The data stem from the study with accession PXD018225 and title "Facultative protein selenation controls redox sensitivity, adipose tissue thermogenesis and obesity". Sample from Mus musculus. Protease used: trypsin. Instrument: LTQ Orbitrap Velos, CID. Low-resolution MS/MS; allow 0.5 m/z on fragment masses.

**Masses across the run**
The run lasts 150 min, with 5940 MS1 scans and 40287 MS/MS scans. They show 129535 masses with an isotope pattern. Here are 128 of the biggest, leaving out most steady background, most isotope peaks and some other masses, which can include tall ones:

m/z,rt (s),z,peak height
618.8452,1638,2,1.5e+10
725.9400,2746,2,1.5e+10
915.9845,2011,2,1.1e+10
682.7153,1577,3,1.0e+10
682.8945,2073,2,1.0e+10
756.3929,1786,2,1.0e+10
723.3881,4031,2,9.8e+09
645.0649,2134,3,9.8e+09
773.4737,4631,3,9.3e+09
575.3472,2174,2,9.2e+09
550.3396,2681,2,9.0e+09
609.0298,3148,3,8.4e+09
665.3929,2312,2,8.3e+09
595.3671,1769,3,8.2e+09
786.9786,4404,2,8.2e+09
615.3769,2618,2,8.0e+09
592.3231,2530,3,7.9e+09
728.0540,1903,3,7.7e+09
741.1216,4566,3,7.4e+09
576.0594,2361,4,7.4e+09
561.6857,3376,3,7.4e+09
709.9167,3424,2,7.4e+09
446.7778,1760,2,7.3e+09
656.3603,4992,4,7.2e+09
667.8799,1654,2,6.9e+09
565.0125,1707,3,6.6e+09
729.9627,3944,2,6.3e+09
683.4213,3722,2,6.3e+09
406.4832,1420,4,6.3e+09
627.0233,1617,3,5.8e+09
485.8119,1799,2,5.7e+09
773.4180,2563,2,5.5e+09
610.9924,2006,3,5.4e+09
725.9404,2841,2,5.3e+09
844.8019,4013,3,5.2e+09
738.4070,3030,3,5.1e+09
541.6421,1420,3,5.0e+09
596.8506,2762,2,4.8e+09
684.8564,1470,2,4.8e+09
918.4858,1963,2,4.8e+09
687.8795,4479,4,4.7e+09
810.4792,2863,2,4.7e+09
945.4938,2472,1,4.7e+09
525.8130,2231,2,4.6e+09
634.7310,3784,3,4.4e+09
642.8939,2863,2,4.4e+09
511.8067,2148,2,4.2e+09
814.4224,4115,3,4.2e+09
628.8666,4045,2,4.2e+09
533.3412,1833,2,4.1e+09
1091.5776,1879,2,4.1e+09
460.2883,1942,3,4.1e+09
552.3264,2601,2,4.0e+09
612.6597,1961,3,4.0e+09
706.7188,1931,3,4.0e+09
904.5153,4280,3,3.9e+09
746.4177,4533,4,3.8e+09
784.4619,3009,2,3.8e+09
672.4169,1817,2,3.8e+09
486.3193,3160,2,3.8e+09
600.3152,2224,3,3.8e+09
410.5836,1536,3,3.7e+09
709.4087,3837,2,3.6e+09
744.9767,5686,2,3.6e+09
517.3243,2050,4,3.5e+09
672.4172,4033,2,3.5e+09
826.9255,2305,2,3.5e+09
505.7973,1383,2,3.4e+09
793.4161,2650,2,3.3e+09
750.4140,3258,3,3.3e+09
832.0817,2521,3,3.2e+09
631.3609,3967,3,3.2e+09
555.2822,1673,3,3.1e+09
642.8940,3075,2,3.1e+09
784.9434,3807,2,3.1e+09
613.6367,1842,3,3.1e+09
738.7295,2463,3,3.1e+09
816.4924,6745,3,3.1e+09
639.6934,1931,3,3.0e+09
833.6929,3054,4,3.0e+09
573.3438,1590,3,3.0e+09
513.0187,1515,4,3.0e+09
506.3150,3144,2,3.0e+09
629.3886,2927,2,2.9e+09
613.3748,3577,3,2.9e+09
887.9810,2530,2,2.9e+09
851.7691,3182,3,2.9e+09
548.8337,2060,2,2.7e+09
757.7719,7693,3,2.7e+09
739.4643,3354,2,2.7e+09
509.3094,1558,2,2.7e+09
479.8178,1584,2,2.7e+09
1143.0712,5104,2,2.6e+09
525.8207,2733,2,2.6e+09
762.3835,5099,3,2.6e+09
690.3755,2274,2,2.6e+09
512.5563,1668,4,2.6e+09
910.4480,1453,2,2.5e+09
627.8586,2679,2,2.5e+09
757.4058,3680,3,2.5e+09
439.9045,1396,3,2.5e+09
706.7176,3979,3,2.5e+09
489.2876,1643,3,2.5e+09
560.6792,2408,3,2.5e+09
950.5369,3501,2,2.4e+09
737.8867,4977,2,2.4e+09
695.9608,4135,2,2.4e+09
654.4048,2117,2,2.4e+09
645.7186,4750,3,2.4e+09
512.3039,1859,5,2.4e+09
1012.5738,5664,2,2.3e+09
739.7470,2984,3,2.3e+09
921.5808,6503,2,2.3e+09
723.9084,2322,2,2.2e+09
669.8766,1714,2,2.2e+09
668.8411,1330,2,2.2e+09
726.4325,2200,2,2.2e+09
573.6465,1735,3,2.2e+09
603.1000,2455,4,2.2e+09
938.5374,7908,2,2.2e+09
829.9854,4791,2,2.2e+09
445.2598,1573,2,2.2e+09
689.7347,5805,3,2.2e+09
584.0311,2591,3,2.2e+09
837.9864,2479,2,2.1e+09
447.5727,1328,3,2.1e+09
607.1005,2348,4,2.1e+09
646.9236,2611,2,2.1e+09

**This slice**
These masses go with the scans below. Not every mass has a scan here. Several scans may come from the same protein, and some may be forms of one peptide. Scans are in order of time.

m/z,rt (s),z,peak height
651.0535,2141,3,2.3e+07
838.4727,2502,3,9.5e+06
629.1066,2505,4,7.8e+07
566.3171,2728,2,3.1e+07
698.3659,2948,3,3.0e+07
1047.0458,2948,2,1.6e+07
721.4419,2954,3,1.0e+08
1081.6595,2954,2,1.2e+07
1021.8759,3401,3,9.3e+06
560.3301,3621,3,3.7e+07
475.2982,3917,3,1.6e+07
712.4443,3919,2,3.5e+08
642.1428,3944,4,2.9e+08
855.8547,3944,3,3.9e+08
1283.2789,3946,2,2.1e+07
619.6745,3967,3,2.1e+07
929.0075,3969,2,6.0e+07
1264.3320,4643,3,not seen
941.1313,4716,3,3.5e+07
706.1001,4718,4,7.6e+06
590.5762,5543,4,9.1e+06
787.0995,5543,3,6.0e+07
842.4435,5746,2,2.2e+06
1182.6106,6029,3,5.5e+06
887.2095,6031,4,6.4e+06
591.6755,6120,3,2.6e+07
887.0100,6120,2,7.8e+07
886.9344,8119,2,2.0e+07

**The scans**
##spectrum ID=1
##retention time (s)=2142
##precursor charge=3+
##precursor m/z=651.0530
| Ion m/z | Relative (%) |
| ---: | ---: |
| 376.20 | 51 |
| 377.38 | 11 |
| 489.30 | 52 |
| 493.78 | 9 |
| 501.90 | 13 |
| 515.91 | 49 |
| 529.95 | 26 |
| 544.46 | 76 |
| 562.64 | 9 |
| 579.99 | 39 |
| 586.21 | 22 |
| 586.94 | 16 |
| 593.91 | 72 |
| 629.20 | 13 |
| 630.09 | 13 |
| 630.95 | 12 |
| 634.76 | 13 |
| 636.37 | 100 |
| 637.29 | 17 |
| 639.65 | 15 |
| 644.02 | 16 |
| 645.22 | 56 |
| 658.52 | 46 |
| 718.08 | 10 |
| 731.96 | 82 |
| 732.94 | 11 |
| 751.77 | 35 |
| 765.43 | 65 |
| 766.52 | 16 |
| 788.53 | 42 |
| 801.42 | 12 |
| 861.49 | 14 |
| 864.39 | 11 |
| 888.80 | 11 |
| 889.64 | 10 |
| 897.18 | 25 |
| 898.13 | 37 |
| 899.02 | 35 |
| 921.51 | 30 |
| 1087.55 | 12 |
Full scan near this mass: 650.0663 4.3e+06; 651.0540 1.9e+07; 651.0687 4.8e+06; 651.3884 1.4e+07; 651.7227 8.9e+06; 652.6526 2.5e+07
Peptide: (tmt)-RSTLNTQGVEFLK(tmt)
Match confidence: confident
Next best: -
Fragment annotation: 376.20 [y1] | 489.30 [y2] | 636.37 [y3] | 765.43 [y4] | 864.39 [y5] | 921.51 [y6] | 801.42 [b5] | 515.91 [b7 2+] | 1087.55 [b8] | 544.46 [b8 2+] | 593.91 [b9 2+] | 658.52 [b10 2+] | 731.96 [b11 2+] | 788.53 [b12 2+] | 645.22 [prec-H2O 3+] | 377.38 [y1 isotope] | 637.29 [y3 isotope] | 766.52 [y4 isotope]

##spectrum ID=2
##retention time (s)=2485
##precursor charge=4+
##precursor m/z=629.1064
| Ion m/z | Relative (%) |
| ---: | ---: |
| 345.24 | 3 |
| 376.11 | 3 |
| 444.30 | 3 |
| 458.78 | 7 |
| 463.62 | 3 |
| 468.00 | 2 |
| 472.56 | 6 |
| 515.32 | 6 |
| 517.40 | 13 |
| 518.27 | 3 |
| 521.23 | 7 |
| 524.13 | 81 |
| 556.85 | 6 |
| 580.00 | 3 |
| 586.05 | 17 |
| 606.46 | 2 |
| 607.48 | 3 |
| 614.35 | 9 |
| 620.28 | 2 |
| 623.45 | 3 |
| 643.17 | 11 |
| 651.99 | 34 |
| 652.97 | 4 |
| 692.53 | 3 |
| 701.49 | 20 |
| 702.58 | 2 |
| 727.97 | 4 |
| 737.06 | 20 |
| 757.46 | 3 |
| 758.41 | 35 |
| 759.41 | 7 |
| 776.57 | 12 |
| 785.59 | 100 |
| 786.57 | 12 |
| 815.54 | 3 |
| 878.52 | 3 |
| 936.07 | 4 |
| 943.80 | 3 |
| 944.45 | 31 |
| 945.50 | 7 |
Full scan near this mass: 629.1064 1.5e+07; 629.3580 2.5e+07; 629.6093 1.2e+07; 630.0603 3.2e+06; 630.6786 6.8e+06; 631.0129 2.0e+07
Peptide: (tmt)-VSVQDWPAVGPDARPLPARPR
Match confidence: fairly confident
Next best: -
Fragment annotation: 517.40 [y9 2+] | 623.45 [y11 2+] | 651.99 [y12 2+] | 701.49 [y13 2+] | 737.06 [y14 2+] | 785.59 [y15 2+] | 524.13 [y15 3+] | 878.52 [y16 2+] | 586.05 [y16 3+] | 936.07 [y17 2+] | 515.32 [b3] | 758.41 [b5] | 944.45 [b6] | 614.35 [y11-H2O 2+] | 643.17 [b4 or y12-H2O 2+] | 776.57 [b13 2+ or y15-H2O 2+] | 759.41 [b5 isotope]

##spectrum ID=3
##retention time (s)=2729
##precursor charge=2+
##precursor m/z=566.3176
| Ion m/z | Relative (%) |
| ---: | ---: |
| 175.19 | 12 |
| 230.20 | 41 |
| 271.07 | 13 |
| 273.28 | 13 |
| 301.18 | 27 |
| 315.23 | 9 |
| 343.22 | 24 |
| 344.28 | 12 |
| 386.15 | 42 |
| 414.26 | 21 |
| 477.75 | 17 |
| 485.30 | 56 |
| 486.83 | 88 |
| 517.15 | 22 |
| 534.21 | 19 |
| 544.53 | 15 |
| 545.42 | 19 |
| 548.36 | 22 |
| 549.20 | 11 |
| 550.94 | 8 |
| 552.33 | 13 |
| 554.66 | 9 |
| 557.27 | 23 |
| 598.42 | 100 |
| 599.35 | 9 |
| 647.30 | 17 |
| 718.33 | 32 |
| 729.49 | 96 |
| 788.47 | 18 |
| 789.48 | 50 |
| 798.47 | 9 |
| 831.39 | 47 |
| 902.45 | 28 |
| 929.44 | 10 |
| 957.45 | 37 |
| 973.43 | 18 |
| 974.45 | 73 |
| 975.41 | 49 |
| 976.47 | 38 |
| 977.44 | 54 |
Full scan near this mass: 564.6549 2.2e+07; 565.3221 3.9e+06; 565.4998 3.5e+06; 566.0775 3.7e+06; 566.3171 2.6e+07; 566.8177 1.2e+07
Peptide: (tmt)-ALAIMC(nem)R
Match confidence: fairly confident
Next best: (tmt)-ALALMC(nem)R [doubtful]
Fragment annotation, taking the likeliest candidate: 175.19 [y1] | 534.21 [y3] | 647.30 [y4] | 718.33 [y5] | 831.39 [y6] | 301.18 [b1] | 414.26 [b2] | 485.30 [b3] | 598.42 [b4] | 729.49 [b5] | 957.45 [b6] | 517.15 [y3-NH3] | 273.28 [a1] | 386.15 [a2 or y2-NH3] | 557.27 [prec-H2O 2+] | 599.35 [b4 isotope]

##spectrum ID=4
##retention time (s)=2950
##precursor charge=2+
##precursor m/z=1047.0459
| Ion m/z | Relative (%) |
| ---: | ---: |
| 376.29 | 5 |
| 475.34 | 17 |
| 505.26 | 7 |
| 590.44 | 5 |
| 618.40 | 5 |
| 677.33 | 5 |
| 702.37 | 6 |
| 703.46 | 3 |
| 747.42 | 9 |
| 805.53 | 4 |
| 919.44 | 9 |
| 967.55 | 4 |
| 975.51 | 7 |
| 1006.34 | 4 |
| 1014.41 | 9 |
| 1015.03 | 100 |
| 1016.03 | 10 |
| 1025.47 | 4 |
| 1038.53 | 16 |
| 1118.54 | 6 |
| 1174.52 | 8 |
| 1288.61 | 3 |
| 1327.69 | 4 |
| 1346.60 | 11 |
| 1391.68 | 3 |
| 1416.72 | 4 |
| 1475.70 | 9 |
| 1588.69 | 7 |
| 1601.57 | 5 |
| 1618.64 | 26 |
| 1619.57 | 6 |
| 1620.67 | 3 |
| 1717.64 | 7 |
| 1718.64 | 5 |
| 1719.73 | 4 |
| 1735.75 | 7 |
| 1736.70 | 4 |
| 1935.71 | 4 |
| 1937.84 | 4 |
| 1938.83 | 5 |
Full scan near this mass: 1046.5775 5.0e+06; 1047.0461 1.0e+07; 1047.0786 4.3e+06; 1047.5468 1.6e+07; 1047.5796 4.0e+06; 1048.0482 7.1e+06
Peptide: (tmt)-QFLEC(nem)AQNQSDVK(tmt)
Match confidence: confident
Next best: -
Fragment annotation: 376.29 [y1] | 475.34 [y2] | 677.33 [y4] | 805.53 [y5] | 919.44 [y6] | 1118.54 [y8] | 1346.60 [y9] | 1475.70 [y10] | 1588.69 [y11] | 1735.75 [y12] | 505.26 [b2] | 618.40 [b3] | 747.42 [b4] | 975.51 [b5] | 1174.52 [b7] | 1288.61 [b8] | 1416.72 [b9] | 1618.64 [b11] | 1717.64 [b12] | 1601.57 [b11-NH3] | 1619.57 [b11 isotope] | 1718.64 [b12 isotope] | 1736.70 [y12 isotope]

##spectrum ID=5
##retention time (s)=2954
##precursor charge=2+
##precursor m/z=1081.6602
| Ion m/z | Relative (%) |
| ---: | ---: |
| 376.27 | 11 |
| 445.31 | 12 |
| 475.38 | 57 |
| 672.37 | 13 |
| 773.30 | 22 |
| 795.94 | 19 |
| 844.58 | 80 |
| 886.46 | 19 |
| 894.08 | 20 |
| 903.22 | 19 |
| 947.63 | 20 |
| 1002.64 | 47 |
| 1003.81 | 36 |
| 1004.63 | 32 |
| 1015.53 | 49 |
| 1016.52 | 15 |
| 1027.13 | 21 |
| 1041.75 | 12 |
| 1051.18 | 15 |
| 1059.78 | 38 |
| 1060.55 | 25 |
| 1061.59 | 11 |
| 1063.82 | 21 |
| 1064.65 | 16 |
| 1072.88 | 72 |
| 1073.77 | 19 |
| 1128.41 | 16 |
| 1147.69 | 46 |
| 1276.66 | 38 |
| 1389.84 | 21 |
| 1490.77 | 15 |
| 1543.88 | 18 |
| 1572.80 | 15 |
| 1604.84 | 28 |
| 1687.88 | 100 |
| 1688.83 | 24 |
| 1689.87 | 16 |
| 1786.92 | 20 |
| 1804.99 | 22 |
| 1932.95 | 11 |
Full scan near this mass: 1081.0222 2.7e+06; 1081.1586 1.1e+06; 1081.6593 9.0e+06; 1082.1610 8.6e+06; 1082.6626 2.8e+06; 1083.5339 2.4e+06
Peptide: (tmt)-QSINTIESLK(tmt)DVK(tmt)
Match confidence: confident
Next best: -
Fragment annotation: 376.27 [y1] | 475.38 [y2] | 947.63 [y4] | 1147.69 [y6] | 1276.66 [y7] | 1389.84 [y8] | 1490.77 [y9] | 1604.84 [y10] | 1804.99 [y12] | 903.22 [y12 2+] | 445.31 [b2] | 672.37 [b4] | 773.30 [b5] | 886.46 [b6] | 1015.53 [b7] | 1572.80 [b10] | 1687.88 [b11] | 844.58 [b11 2+] | 1786.92 [b12] | 894.08 [b12 2+ or y12-H2O 2+] | 1072.88 [prec-H2O 2+] | 1016.52 [b7 isotope] | 1688.83 [b11 isotope]

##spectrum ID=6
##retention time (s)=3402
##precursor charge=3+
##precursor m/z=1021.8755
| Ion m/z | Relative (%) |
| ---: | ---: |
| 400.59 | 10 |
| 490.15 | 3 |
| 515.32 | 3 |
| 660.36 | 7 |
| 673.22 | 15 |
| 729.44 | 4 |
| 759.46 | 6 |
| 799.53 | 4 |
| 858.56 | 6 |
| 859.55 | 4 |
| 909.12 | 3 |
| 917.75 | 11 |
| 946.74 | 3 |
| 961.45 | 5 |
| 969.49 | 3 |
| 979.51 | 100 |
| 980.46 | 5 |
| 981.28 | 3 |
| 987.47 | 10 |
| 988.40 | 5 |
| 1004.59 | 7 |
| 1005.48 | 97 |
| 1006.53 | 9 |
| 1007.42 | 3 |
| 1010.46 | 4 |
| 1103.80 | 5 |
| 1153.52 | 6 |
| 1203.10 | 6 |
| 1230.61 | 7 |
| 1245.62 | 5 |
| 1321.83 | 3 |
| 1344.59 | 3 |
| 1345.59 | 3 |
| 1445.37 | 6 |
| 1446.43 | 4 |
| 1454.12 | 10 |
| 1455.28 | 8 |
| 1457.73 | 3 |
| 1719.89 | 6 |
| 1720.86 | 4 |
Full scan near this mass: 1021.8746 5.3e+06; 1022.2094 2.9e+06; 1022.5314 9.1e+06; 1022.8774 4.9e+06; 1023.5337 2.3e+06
Peptide: (tmt)-SSQQVVEQDNLFDVSTEEGPIK(tmt)R
Match confidence: confident
Next best: -
Fragment annotation: 799.53 [y5] | 400.59 [y5 2+] | 1245.62 [y9] | 917.75 [y14 2+] | 1103.80 [y17 2+] | 660.36 [b4] | 759.46 [b5] | 858.56 [b6] | 987.47 [b7] | 1230.61 [b9] | 1457.73 [b11] | 729.44 [b11 2+] | 1445.37 [b22 2+] | 1321.83 [y21-H2O 2+] | 969.49 [b7-H2O] | 673.22 [y10 2+ or b10 2+] | 859.55 [b6 isotope] | 988.40 [b7 isotope]

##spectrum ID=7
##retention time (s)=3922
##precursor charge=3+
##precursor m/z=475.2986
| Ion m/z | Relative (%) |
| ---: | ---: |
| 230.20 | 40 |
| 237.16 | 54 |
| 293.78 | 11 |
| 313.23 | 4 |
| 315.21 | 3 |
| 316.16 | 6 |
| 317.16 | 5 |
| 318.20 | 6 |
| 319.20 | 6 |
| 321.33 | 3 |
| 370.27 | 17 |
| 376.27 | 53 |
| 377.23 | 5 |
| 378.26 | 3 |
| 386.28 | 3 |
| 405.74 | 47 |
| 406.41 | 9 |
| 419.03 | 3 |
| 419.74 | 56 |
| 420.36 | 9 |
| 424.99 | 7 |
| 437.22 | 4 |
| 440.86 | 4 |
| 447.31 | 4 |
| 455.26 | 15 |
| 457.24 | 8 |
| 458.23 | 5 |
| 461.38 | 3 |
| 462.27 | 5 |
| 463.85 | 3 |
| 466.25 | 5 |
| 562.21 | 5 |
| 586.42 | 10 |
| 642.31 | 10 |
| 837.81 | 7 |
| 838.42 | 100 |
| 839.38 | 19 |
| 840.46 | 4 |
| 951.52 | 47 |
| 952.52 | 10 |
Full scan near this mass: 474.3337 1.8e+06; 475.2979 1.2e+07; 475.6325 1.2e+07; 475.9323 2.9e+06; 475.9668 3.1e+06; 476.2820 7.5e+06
Peptide: (tmt)-ALC(nem)PVIPK(tmt)
Match confidence: confident
Next best: -
Fragment annotation: 376.27 [y1] | 237.16 [y2 2+] | 586.42 [y3] | 293.78 [y3 2+] | 562.21 [y7 2+] | 642.31 [b3] | 370.27 [b4 2+] | 838.42 [b5] | 419.74 [b5 2+] | 951.52 [b6] | 455.26 [y2-H2O] | 386.28 [a2] | 377.23 [y1 isotope] | 839.38 [b5 isotope] | 952.52 [b6 isotope]

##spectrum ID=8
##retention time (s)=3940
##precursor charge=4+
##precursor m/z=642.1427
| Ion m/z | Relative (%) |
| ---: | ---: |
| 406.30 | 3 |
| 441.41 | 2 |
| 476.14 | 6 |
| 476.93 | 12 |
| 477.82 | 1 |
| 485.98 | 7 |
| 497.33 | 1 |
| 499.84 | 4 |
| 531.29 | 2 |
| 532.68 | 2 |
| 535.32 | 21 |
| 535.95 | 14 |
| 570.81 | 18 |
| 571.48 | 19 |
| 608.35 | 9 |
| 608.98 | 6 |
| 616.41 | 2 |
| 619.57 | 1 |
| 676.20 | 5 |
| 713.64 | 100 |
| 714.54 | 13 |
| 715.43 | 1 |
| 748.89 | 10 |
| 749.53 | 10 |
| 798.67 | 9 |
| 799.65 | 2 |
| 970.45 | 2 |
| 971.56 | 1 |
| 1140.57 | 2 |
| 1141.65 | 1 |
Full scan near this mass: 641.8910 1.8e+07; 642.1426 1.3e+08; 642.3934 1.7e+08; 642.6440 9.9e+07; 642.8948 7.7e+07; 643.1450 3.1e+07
Peptide: (tmt)-GPFLPASAVAPIPSPSNK(tmt)K(tmt)
Match confidence: fairly confident
Next best: -
Fragment annotation: 608.35 [y7 2+] | 713.64 [y9 2+] | 476.14 [y9 3+] | 748.89 [y10 2+] | 499.84 [y10 3+] | 798.67 [y11 2+] | 485.98 [b8 2+] | 535.32 [b9 2+] | 1140.57 [b10] | 570.81 [b10 2+] | 676.20 [b12 2+] | 1141.65 [b10 isotope]

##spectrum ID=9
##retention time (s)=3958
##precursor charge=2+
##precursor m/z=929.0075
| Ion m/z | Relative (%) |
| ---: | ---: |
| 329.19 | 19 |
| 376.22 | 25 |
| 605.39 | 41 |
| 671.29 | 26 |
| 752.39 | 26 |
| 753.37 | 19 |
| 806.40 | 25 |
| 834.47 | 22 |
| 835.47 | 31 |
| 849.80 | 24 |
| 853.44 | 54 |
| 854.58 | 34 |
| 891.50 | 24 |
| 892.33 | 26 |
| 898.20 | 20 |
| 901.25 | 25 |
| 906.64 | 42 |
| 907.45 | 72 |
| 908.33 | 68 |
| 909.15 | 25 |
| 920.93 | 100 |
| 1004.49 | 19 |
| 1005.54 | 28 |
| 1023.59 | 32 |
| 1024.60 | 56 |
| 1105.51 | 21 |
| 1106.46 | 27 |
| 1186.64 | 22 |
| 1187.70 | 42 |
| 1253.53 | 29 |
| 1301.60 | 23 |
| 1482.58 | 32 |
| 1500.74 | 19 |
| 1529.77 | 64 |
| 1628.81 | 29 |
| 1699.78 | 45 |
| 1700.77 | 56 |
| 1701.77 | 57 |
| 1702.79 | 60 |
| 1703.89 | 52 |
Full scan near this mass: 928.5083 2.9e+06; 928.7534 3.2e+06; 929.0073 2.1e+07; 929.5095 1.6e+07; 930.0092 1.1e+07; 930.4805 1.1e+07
Peptide: (tmt)-VC(nem)NYGLTFTQK(tmt)
Match confidence: confident
Next best: -
Fragment annotation: 376.22 [y1] | 605.39 [y3] | 752.39 [y4] | 853.44 [y5] | 1023.59 [y7] | 1186.64 [y8] | 329.19 [b1] | 671.29 [b3] | 834.47 [b4] | 891.50 [b5] | 1004.49 [b6] | 1105.51 [b7] | 1005.54 [y7-H2O] | 806.40 [a4] | 920.93 [prec-NH3 2+] | 854.58 [y5 isotope]

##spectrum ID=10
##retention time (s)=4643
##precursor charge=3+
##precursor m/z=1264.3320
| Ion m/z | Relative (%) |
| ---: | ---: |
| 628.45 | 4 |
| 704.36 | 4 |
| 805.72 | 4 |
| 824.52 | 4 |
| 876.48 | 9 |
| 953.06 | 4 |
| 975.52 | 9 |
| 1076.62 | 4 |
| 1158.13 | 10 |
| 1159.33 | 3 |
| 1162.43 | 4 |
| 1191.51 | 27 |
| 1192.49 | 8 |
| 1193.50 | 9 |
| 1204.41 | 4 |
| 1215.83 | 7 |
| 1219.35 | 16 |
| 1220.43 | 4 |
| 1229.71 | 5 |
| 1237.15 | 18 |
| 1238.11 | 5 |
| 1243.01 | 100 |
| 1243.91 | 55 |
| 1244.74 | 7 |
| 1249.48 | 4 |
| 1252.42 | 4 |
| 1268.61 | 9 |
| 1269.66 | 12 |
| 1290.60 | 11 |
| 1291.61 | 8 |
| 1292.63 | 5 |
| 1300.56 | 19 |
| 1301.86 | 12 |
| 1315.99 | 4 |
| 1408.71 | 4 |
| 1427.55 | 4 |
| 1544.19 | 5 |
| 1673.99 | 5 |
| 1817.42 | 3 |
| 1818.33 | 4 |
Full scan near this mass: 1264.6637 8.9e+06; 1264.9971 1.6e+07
Peptide: (tmt)-SGASTATAVTDVPSGNLAGAGEAGK(tmt)LEEVM(ox)QELR
Match confidence: fairly confident
Next best: -
Fragment annotation: 1162.43 [y9] | 824.52 [y12 2+] | 953.06 [y15 2+] | 1300.56 [y23 2+] | 1408.71 [y25 2+] | 1544.19 [y28 2+] | 1673.99 [y31 2+] | 704.36 [b6] | 876.48 [b8] | 975.52 [b9] | 1076.62 [b10] | 1191.51 [b11] | 1290.60 [b12] | 1193.50 [y21-H2O 2+] | 1243.01 [y22-NH3 2+] | 1192.49 [b11 isotope] | 1291.61 [b12 isotope]

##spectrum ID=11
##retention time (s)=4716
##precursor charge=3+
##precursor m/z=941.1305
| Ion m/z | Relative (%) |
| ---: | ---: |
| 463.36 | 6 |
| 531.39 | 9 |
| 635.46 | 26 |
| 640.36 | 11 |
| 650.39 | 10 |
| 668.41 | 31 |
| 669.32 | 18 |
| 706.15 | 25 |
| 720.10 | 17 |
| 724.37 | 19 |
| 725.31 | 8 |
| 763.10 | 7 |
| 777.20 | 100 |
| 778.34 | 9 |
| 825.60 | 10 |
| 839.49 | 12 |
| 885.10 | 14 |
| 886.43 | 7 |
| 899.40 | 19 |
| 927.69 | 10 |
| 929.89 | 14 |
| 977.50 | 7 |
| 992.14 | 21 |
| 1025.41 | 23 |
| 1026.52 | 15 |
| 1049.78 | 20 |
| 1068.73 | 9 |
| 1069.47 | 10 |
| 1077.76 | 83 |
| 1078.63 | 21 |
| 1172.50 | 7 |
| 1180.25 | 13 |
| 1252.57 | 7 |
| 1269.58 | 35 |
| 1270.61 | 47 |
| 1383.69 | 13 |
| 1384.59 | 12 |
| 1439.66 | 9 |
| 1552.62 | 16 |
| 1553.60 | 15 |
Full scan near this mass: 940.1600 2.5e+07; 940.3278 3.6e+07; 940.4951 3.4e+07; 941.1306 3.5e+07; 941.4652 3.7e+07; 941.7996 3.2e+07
Peptide: (tmt)-TISHPPDMSGWNPFGEDNFSK(tmt)
Match confidence: confident
Next best: -
Fragment annotation: 463.36 [y2] | 724.37 [y4] | 839.49 [y5] | 1025.41 [y7] | 1172.50 [y8] | 1269.58 [y9] | 635.46 [y9 2+] | 1383.69 [y10] | 1077.76 [y17 2+] | 531.39 [b3] | 668.41 [b4] | 977.50 [b7] | 720.10 [b11 2+] | 1552.62 [b12] | 777.20 [b12 2+] | 825.60 [b13 2+] | 899.40 [b14 2+] | 927.69 [b15 2+] | 992.14 [b16 2+] | 1049.78 [b17 2+] | 1180.25 [b19 2+] | 650.39 [b4-H2O] | 640.36 [a4] | 725.31 [y4 isotope] | 1026.52 [y7 isotope] | 1384.59 [y10 isotope] | 1553.60 [b12 isotope]

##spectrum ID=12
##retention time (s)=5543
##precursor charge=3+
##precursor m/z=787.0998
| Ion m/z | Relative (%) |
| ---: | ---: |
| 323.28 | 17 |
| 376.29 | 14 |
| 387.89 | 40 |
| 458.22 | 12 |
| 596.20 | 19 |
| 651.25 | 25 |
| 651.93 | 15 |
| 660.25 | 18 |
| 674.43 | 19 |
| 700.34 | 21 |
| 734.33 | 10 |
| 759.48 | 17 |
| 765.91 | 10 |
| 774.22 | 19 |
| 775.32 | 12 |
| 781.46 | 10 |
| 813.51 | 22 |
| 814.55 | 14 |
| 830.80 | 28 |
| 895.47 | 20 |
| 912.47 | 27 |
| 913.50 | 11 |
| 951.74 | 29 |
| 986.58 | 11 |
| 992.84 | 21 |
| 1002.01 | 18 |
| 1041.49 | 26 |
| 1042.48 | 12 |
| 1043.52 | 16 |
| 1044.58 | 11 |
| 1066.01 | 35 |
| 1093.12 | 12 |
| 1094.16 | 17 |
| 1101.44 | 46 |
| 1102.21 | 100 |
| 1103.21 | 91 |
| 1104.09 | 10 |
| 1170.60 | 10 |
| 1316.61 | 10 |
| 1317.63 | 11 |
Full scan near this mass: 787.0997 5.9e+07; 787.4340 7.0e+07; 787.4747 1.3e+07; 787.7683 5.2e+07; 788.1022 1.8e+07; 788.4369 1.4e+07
Peptide: (tmt)-C(nem)LELVEQFGPDELRK(tmt)
Match confidence: confident
Next best: -
Fragment annotation: 376.29 [y1] | 323.28 [y3 2+] | 387.89 [y4 2+] | 986.58 [y6] | 1043.52 [y7] | 596.20 [y8 2+] | 660.25 [y9 2+] | 774.22 [y11 2+] | 830.80 [y12 2+] | 951.74 [y14 2+] | 458.22 [b1] | 700.34 [b3] | 813.51 [b4] | 912.47 [b5] | 1041.49 [b6] | 1316.61 [b8] | 992.84 [b14 2+] | 895.47 [y13 2+ or b5-NH3] | 781.46 [prec-H2O 3+] | 814.55 [b4 isotope] | 913.50 [b5 isotope] | 1042.48 [b6 isotope] | 1044.58 [y7 isotope]

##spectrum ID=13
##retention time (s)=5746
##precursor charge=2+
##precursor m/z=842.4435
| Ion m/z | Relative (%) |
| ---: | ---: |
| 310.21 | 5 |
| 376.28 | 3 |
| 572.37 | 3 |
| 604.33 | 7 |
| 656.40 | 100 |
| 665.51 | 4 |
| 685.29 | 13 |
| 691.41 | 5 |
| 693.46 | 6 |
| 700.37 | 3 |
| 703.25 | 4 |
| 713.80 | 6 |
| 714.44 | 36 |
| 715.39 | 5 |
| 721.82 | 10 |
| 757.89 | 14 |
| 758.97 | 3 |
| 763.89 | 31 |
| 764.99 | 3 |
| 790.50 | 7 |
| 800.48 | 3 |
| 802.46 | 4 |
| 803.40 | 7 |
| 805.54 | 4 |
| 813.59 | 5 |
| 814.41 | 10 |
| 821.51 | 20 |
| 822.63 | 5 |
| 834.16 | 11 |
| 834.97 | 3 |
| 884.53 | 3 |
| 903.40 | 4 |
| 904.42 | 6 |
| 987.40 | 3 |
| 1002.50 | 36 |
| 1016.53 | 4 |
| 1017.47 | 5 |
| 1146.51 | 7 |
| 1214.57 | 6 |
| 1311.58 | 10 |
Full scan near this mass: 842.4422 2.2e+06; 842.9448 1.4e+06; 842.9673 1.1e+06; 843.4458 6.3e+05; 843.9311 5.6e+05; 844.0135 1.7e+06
Peptide: not identified

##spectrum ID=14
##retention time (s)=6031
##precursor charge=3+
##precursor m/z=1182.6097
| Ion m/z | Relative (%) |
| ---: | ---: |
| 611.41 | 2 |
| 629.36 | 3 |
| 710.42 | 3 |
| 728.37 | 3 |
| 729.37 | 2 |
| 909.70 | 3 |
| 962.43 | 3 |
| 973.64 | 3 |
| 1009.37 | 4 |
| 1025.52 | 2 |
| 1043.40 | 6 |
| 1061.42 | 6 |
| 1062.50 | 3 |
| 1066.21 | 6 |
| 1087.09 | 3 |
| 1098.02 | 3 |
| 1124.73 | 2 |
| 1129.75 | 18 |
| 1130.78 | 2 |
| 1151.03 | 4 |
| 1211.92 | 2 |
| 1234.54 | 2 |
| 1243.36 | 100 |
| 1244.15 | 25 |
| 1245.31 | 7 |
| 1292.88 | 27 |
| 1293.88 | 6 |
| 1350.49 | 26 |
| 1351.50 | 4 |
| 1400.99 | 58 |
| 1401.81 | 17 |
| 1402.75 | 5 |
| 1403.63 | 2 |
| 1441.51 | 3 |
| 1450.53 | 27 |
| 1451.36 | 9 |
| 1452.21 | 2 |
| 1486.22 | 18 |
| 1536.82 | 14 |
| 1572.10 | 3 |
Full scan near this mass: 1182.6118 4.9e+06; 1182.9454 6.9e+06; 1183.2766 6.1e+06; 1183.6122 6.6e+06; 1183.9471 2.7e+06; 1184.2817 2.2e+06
Peptide: SGASTATAVTDVPSGNLAGAGEAGK(tmt)LEEVMQELR
Match confidence: fairly confident
Next best: -
Fragment annotation: 909.70 [y14 2+] | 973.64 [y16 2+] | 1009.37 [y17 2+] | 1151.03 [y20 2+] | 1243.36 [y22 2+] | 1292.88 [y23 2+] | 1350.49 [y24 2+] | 1400.99 [y25 2+] | 1450.53 [y26 2+] | 1486.22 [y27 2+] | 1572.10 [y29 2+] | 962.43 [b11] | 1061.42 [b12] | 1129.75 [y9-NH3] | 629.36 [b8-H2O] | 728.37 [b9-H2O] | 1043.40 [b12-H2O] | 1062.50 [b12 isotope] | 1130.78 [y9-NH3 isotope]

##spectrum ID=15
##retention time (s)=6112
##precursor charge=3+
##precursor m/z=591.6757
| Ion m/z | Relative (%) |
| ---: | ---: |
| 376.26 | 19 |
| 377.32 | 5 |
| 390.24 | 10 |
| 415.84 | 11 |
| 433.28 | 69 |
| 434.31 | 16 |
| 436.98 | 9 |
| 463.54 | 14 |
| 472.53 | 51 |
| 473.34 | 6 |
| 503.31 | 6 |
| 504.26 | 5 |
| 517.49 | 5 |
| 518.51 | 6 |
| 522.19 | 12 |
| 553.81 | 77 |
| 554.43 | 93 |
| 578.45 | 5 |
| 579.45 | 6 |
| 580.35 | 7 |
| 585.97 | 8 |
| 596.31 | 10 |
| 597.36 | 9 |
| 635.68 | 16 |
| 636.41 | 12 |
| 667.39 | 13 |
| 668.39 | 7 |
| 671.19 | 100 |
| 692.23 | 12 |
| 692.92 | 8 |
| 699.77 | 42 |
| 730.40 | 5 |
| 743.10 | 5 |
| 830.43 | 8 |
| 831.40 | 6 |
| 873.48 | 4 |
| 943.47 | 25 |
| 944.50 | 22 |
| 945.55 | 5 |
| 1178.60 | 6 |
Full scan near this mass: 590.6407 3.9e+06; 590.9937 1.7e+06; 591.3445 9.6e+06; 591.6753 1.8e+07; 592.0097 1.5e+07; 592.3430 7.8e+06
Peptide: (tmt)-GMLLDLAYAYGK(tmt)
Match confidence: fairly confident
Next best: -
Fragment annotation: 376.26 [y1] | 433.28 [y2] | 596.31 [y3] | 667.39 [y4] | 830.43 [y5] | 415.84 [y5 2+] | 436.98 [b6 2+] | 943.47 [b7] | 472.53 [b7 2+] | 553.81 [b8 2+] | 671.19 [b10 2+] | 699.77 [b11 2+] | 463.54 [b7-H2O 2+] | 580.35 [b9-H2O 2+] | 390.24 [a2] | 503.31 [a3] | 585.97 [prec-H2O 3+] | 377.32 [y1 isotope] | 434.31 [y2 isotope] | 668.39 [y4 isotope]

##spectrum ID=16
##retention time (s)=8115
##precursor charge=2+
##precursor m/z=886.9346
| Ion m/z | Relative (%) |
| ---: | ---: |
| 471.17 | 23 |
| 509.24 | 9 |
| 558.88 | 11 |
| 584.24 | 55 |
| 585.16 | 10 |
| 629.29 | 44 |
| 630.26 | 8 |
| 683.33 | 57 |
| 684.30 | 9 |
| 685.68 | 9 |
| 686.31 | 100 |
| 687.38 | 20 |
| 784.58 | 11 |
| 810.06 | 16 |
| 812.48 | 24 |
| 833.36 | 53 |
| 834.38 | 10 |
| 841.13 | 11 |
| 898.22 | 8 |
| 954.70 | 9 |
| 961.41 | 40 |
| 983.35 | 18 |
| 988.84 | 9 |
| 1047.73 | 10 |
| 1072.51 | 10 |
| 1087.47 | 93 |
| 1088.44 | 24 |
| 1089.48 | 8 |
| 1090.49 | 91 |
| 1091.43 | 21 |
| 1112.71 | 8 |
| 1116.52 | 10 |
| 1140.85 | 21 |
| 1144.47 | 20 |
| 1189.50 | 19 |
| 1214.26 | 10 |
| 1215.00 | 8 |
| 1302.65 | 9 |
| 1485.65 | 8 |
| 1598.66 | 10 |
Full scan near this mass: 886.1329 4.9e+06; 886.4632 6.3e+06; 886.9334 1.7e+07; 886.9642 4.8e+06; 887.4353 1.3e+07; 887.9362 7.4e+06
Peptide: C(nem)LELVEQFGPDELR
Match confidence: confident
Next best: -
Fragment annotation: 629.29 [y5] | 686.31 [y6] | 833.36 [y7] | 961.41 [y8] | 1090.49 [y9] | 1189.50 [y10] | 1302.65 [y11] | 471.17 [b3] | 584.24 [b4] | 683.33 [b5] | 812.48 [b6] | 1087.47 [b8] | 1144.47 [b9] | 1485.65 [b12] | 1598.66 [b13] | 1072.51 [y9-H2O] | 1116.52 [a9] | 585.16 [b4 isotope] | 630.26 [y5 isotope] | 684.30 [b5 isotope] | 687.38 [y6 isotope] | 834.38 [y7 isotope] | 1088.44 [b8 isotope] | 1091.43 [y9 isotope]

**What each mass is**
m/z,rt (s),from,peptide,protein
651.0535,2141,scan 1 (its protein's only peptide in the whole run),(tmt)-RSTLNTQGVEFLK(tmt),Cyp4f13 (rests on one peptide)
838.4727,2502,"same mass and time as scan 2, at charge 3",(tmt)-VSVQDWPAVGPDARPLPARPR,Bmp2k
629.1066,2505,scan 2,(tmt)-VSVQDWPAVGPDARPLPARPR,Bmp2k
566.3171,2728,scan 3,(tmt)-ALAIMC(nem)R,Puf60
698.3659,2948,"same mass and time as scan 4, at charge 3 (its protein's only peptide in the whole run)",(tmt)-QFLEC(nem)AQNQSDVK(tmt),Chchd2 (rests on one peptide)
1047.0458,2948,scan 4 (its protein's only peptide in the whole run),(tmt)-QFLEC(nem)AQNQSDVK(tmt),Chchd2 (rests on one peptide)
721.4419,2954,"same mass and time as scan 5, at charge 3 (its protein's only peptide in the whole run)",(tmt)-QSINTIESLK(tmt)DVK(tmt),Exoc3 (rests on one peptide)
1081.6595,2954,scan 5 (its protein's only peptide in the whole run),(tmt)-QSINTIESLK(tmt)DVK(tmt),Exoc3 (rests on one peptide)
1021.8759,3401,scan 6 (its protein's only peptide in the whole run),(tmt)-SSQQVVEQDNLFDVSTEEGPIK(tmt)R,Pdcd11 (rests on one peptide)
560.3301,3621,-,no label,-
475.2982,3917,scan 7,(tmt)-ALC(nem)PVIPK(tmt),Pnpt1
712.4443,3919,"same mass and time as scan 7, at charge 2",(tmt)-ALC(nem)PVIPK(tmt),Pnpt1
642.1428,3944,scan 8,(tmt)-GPFLPASAVAPIPSPSNK(tmt)K(tmt),Tbrg4
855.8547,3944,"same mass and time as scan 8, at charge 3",(tmt)-GPFLPASAVAPIPSPSNK(tmt)K(tmt),Tbrg4
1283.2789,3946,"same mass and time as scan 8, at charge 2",(tmt)-GPFLPASAVAPIPSPSNK(tmt)K(tmt),Tbrg4
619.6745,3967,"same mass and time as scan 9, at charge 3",(tmt)-VC(nem)NYGLTFTQK(tmt),Vdac3
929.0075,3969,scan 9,(tmt)-VC(nem)NYGLTFTQK(tmt),Vdac3
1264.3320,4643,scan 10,(tmt)-SGASTATAVTDVPSGNLAGAGEAGK(tmt)LEEVM(ox)QELR,Coro1b
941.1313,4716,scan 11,(tmt)-TISHPPDMSGWNPFGEDNFSK(tmt),Bmp2k
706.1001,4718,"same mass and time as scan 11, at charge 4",(tmt)-TISHPPDMSGWNPFGEDNFSK(tmt),Bmp2k
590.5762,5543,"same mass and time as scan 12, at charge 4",(tmt)-C(nem)LELVEQFGPDELRK(tmt),Tbrg4
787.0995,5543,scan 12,(tmt)-C(nem)LELVEQFGPDELRK(tmt),Tbrg4
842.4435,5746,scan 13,no label,-
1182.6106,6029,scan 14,SGASTATAVTDVPSGNLAGAGEAGK(tmt)LEEVMQELR,Coro1b
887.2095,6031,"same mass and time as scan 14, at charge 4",SGASTATAVTDVPSGNLAGAGEAGK(tmt)LEEVMQELR,Coro1b
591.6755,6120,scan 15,(tmt)-GMLLDLAYAYGK(tmt),Tbrg4
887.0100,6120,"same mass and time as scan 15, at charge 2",(tmt)-GMLLDLAYAYGK(tmt),Tbrg4
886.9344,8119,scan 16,C(nem)LELVEQFGPDELR,Tbrg4

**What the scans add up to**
- Scans 2 and 11: 2 peptides of BMP-2-inducible protein kinase (Bmp2k, Q91Z96). These scans cover residues 601-621 and 887-907 of its 1138 residues.
- Scans 8, 12, 15 and 16: 4 peptides of FAST kinase domain-containing protein 4 (Tbrg4, Q91YM4). These scans cover residues 244-258, 291-302 and 469-487 of its 630 residues.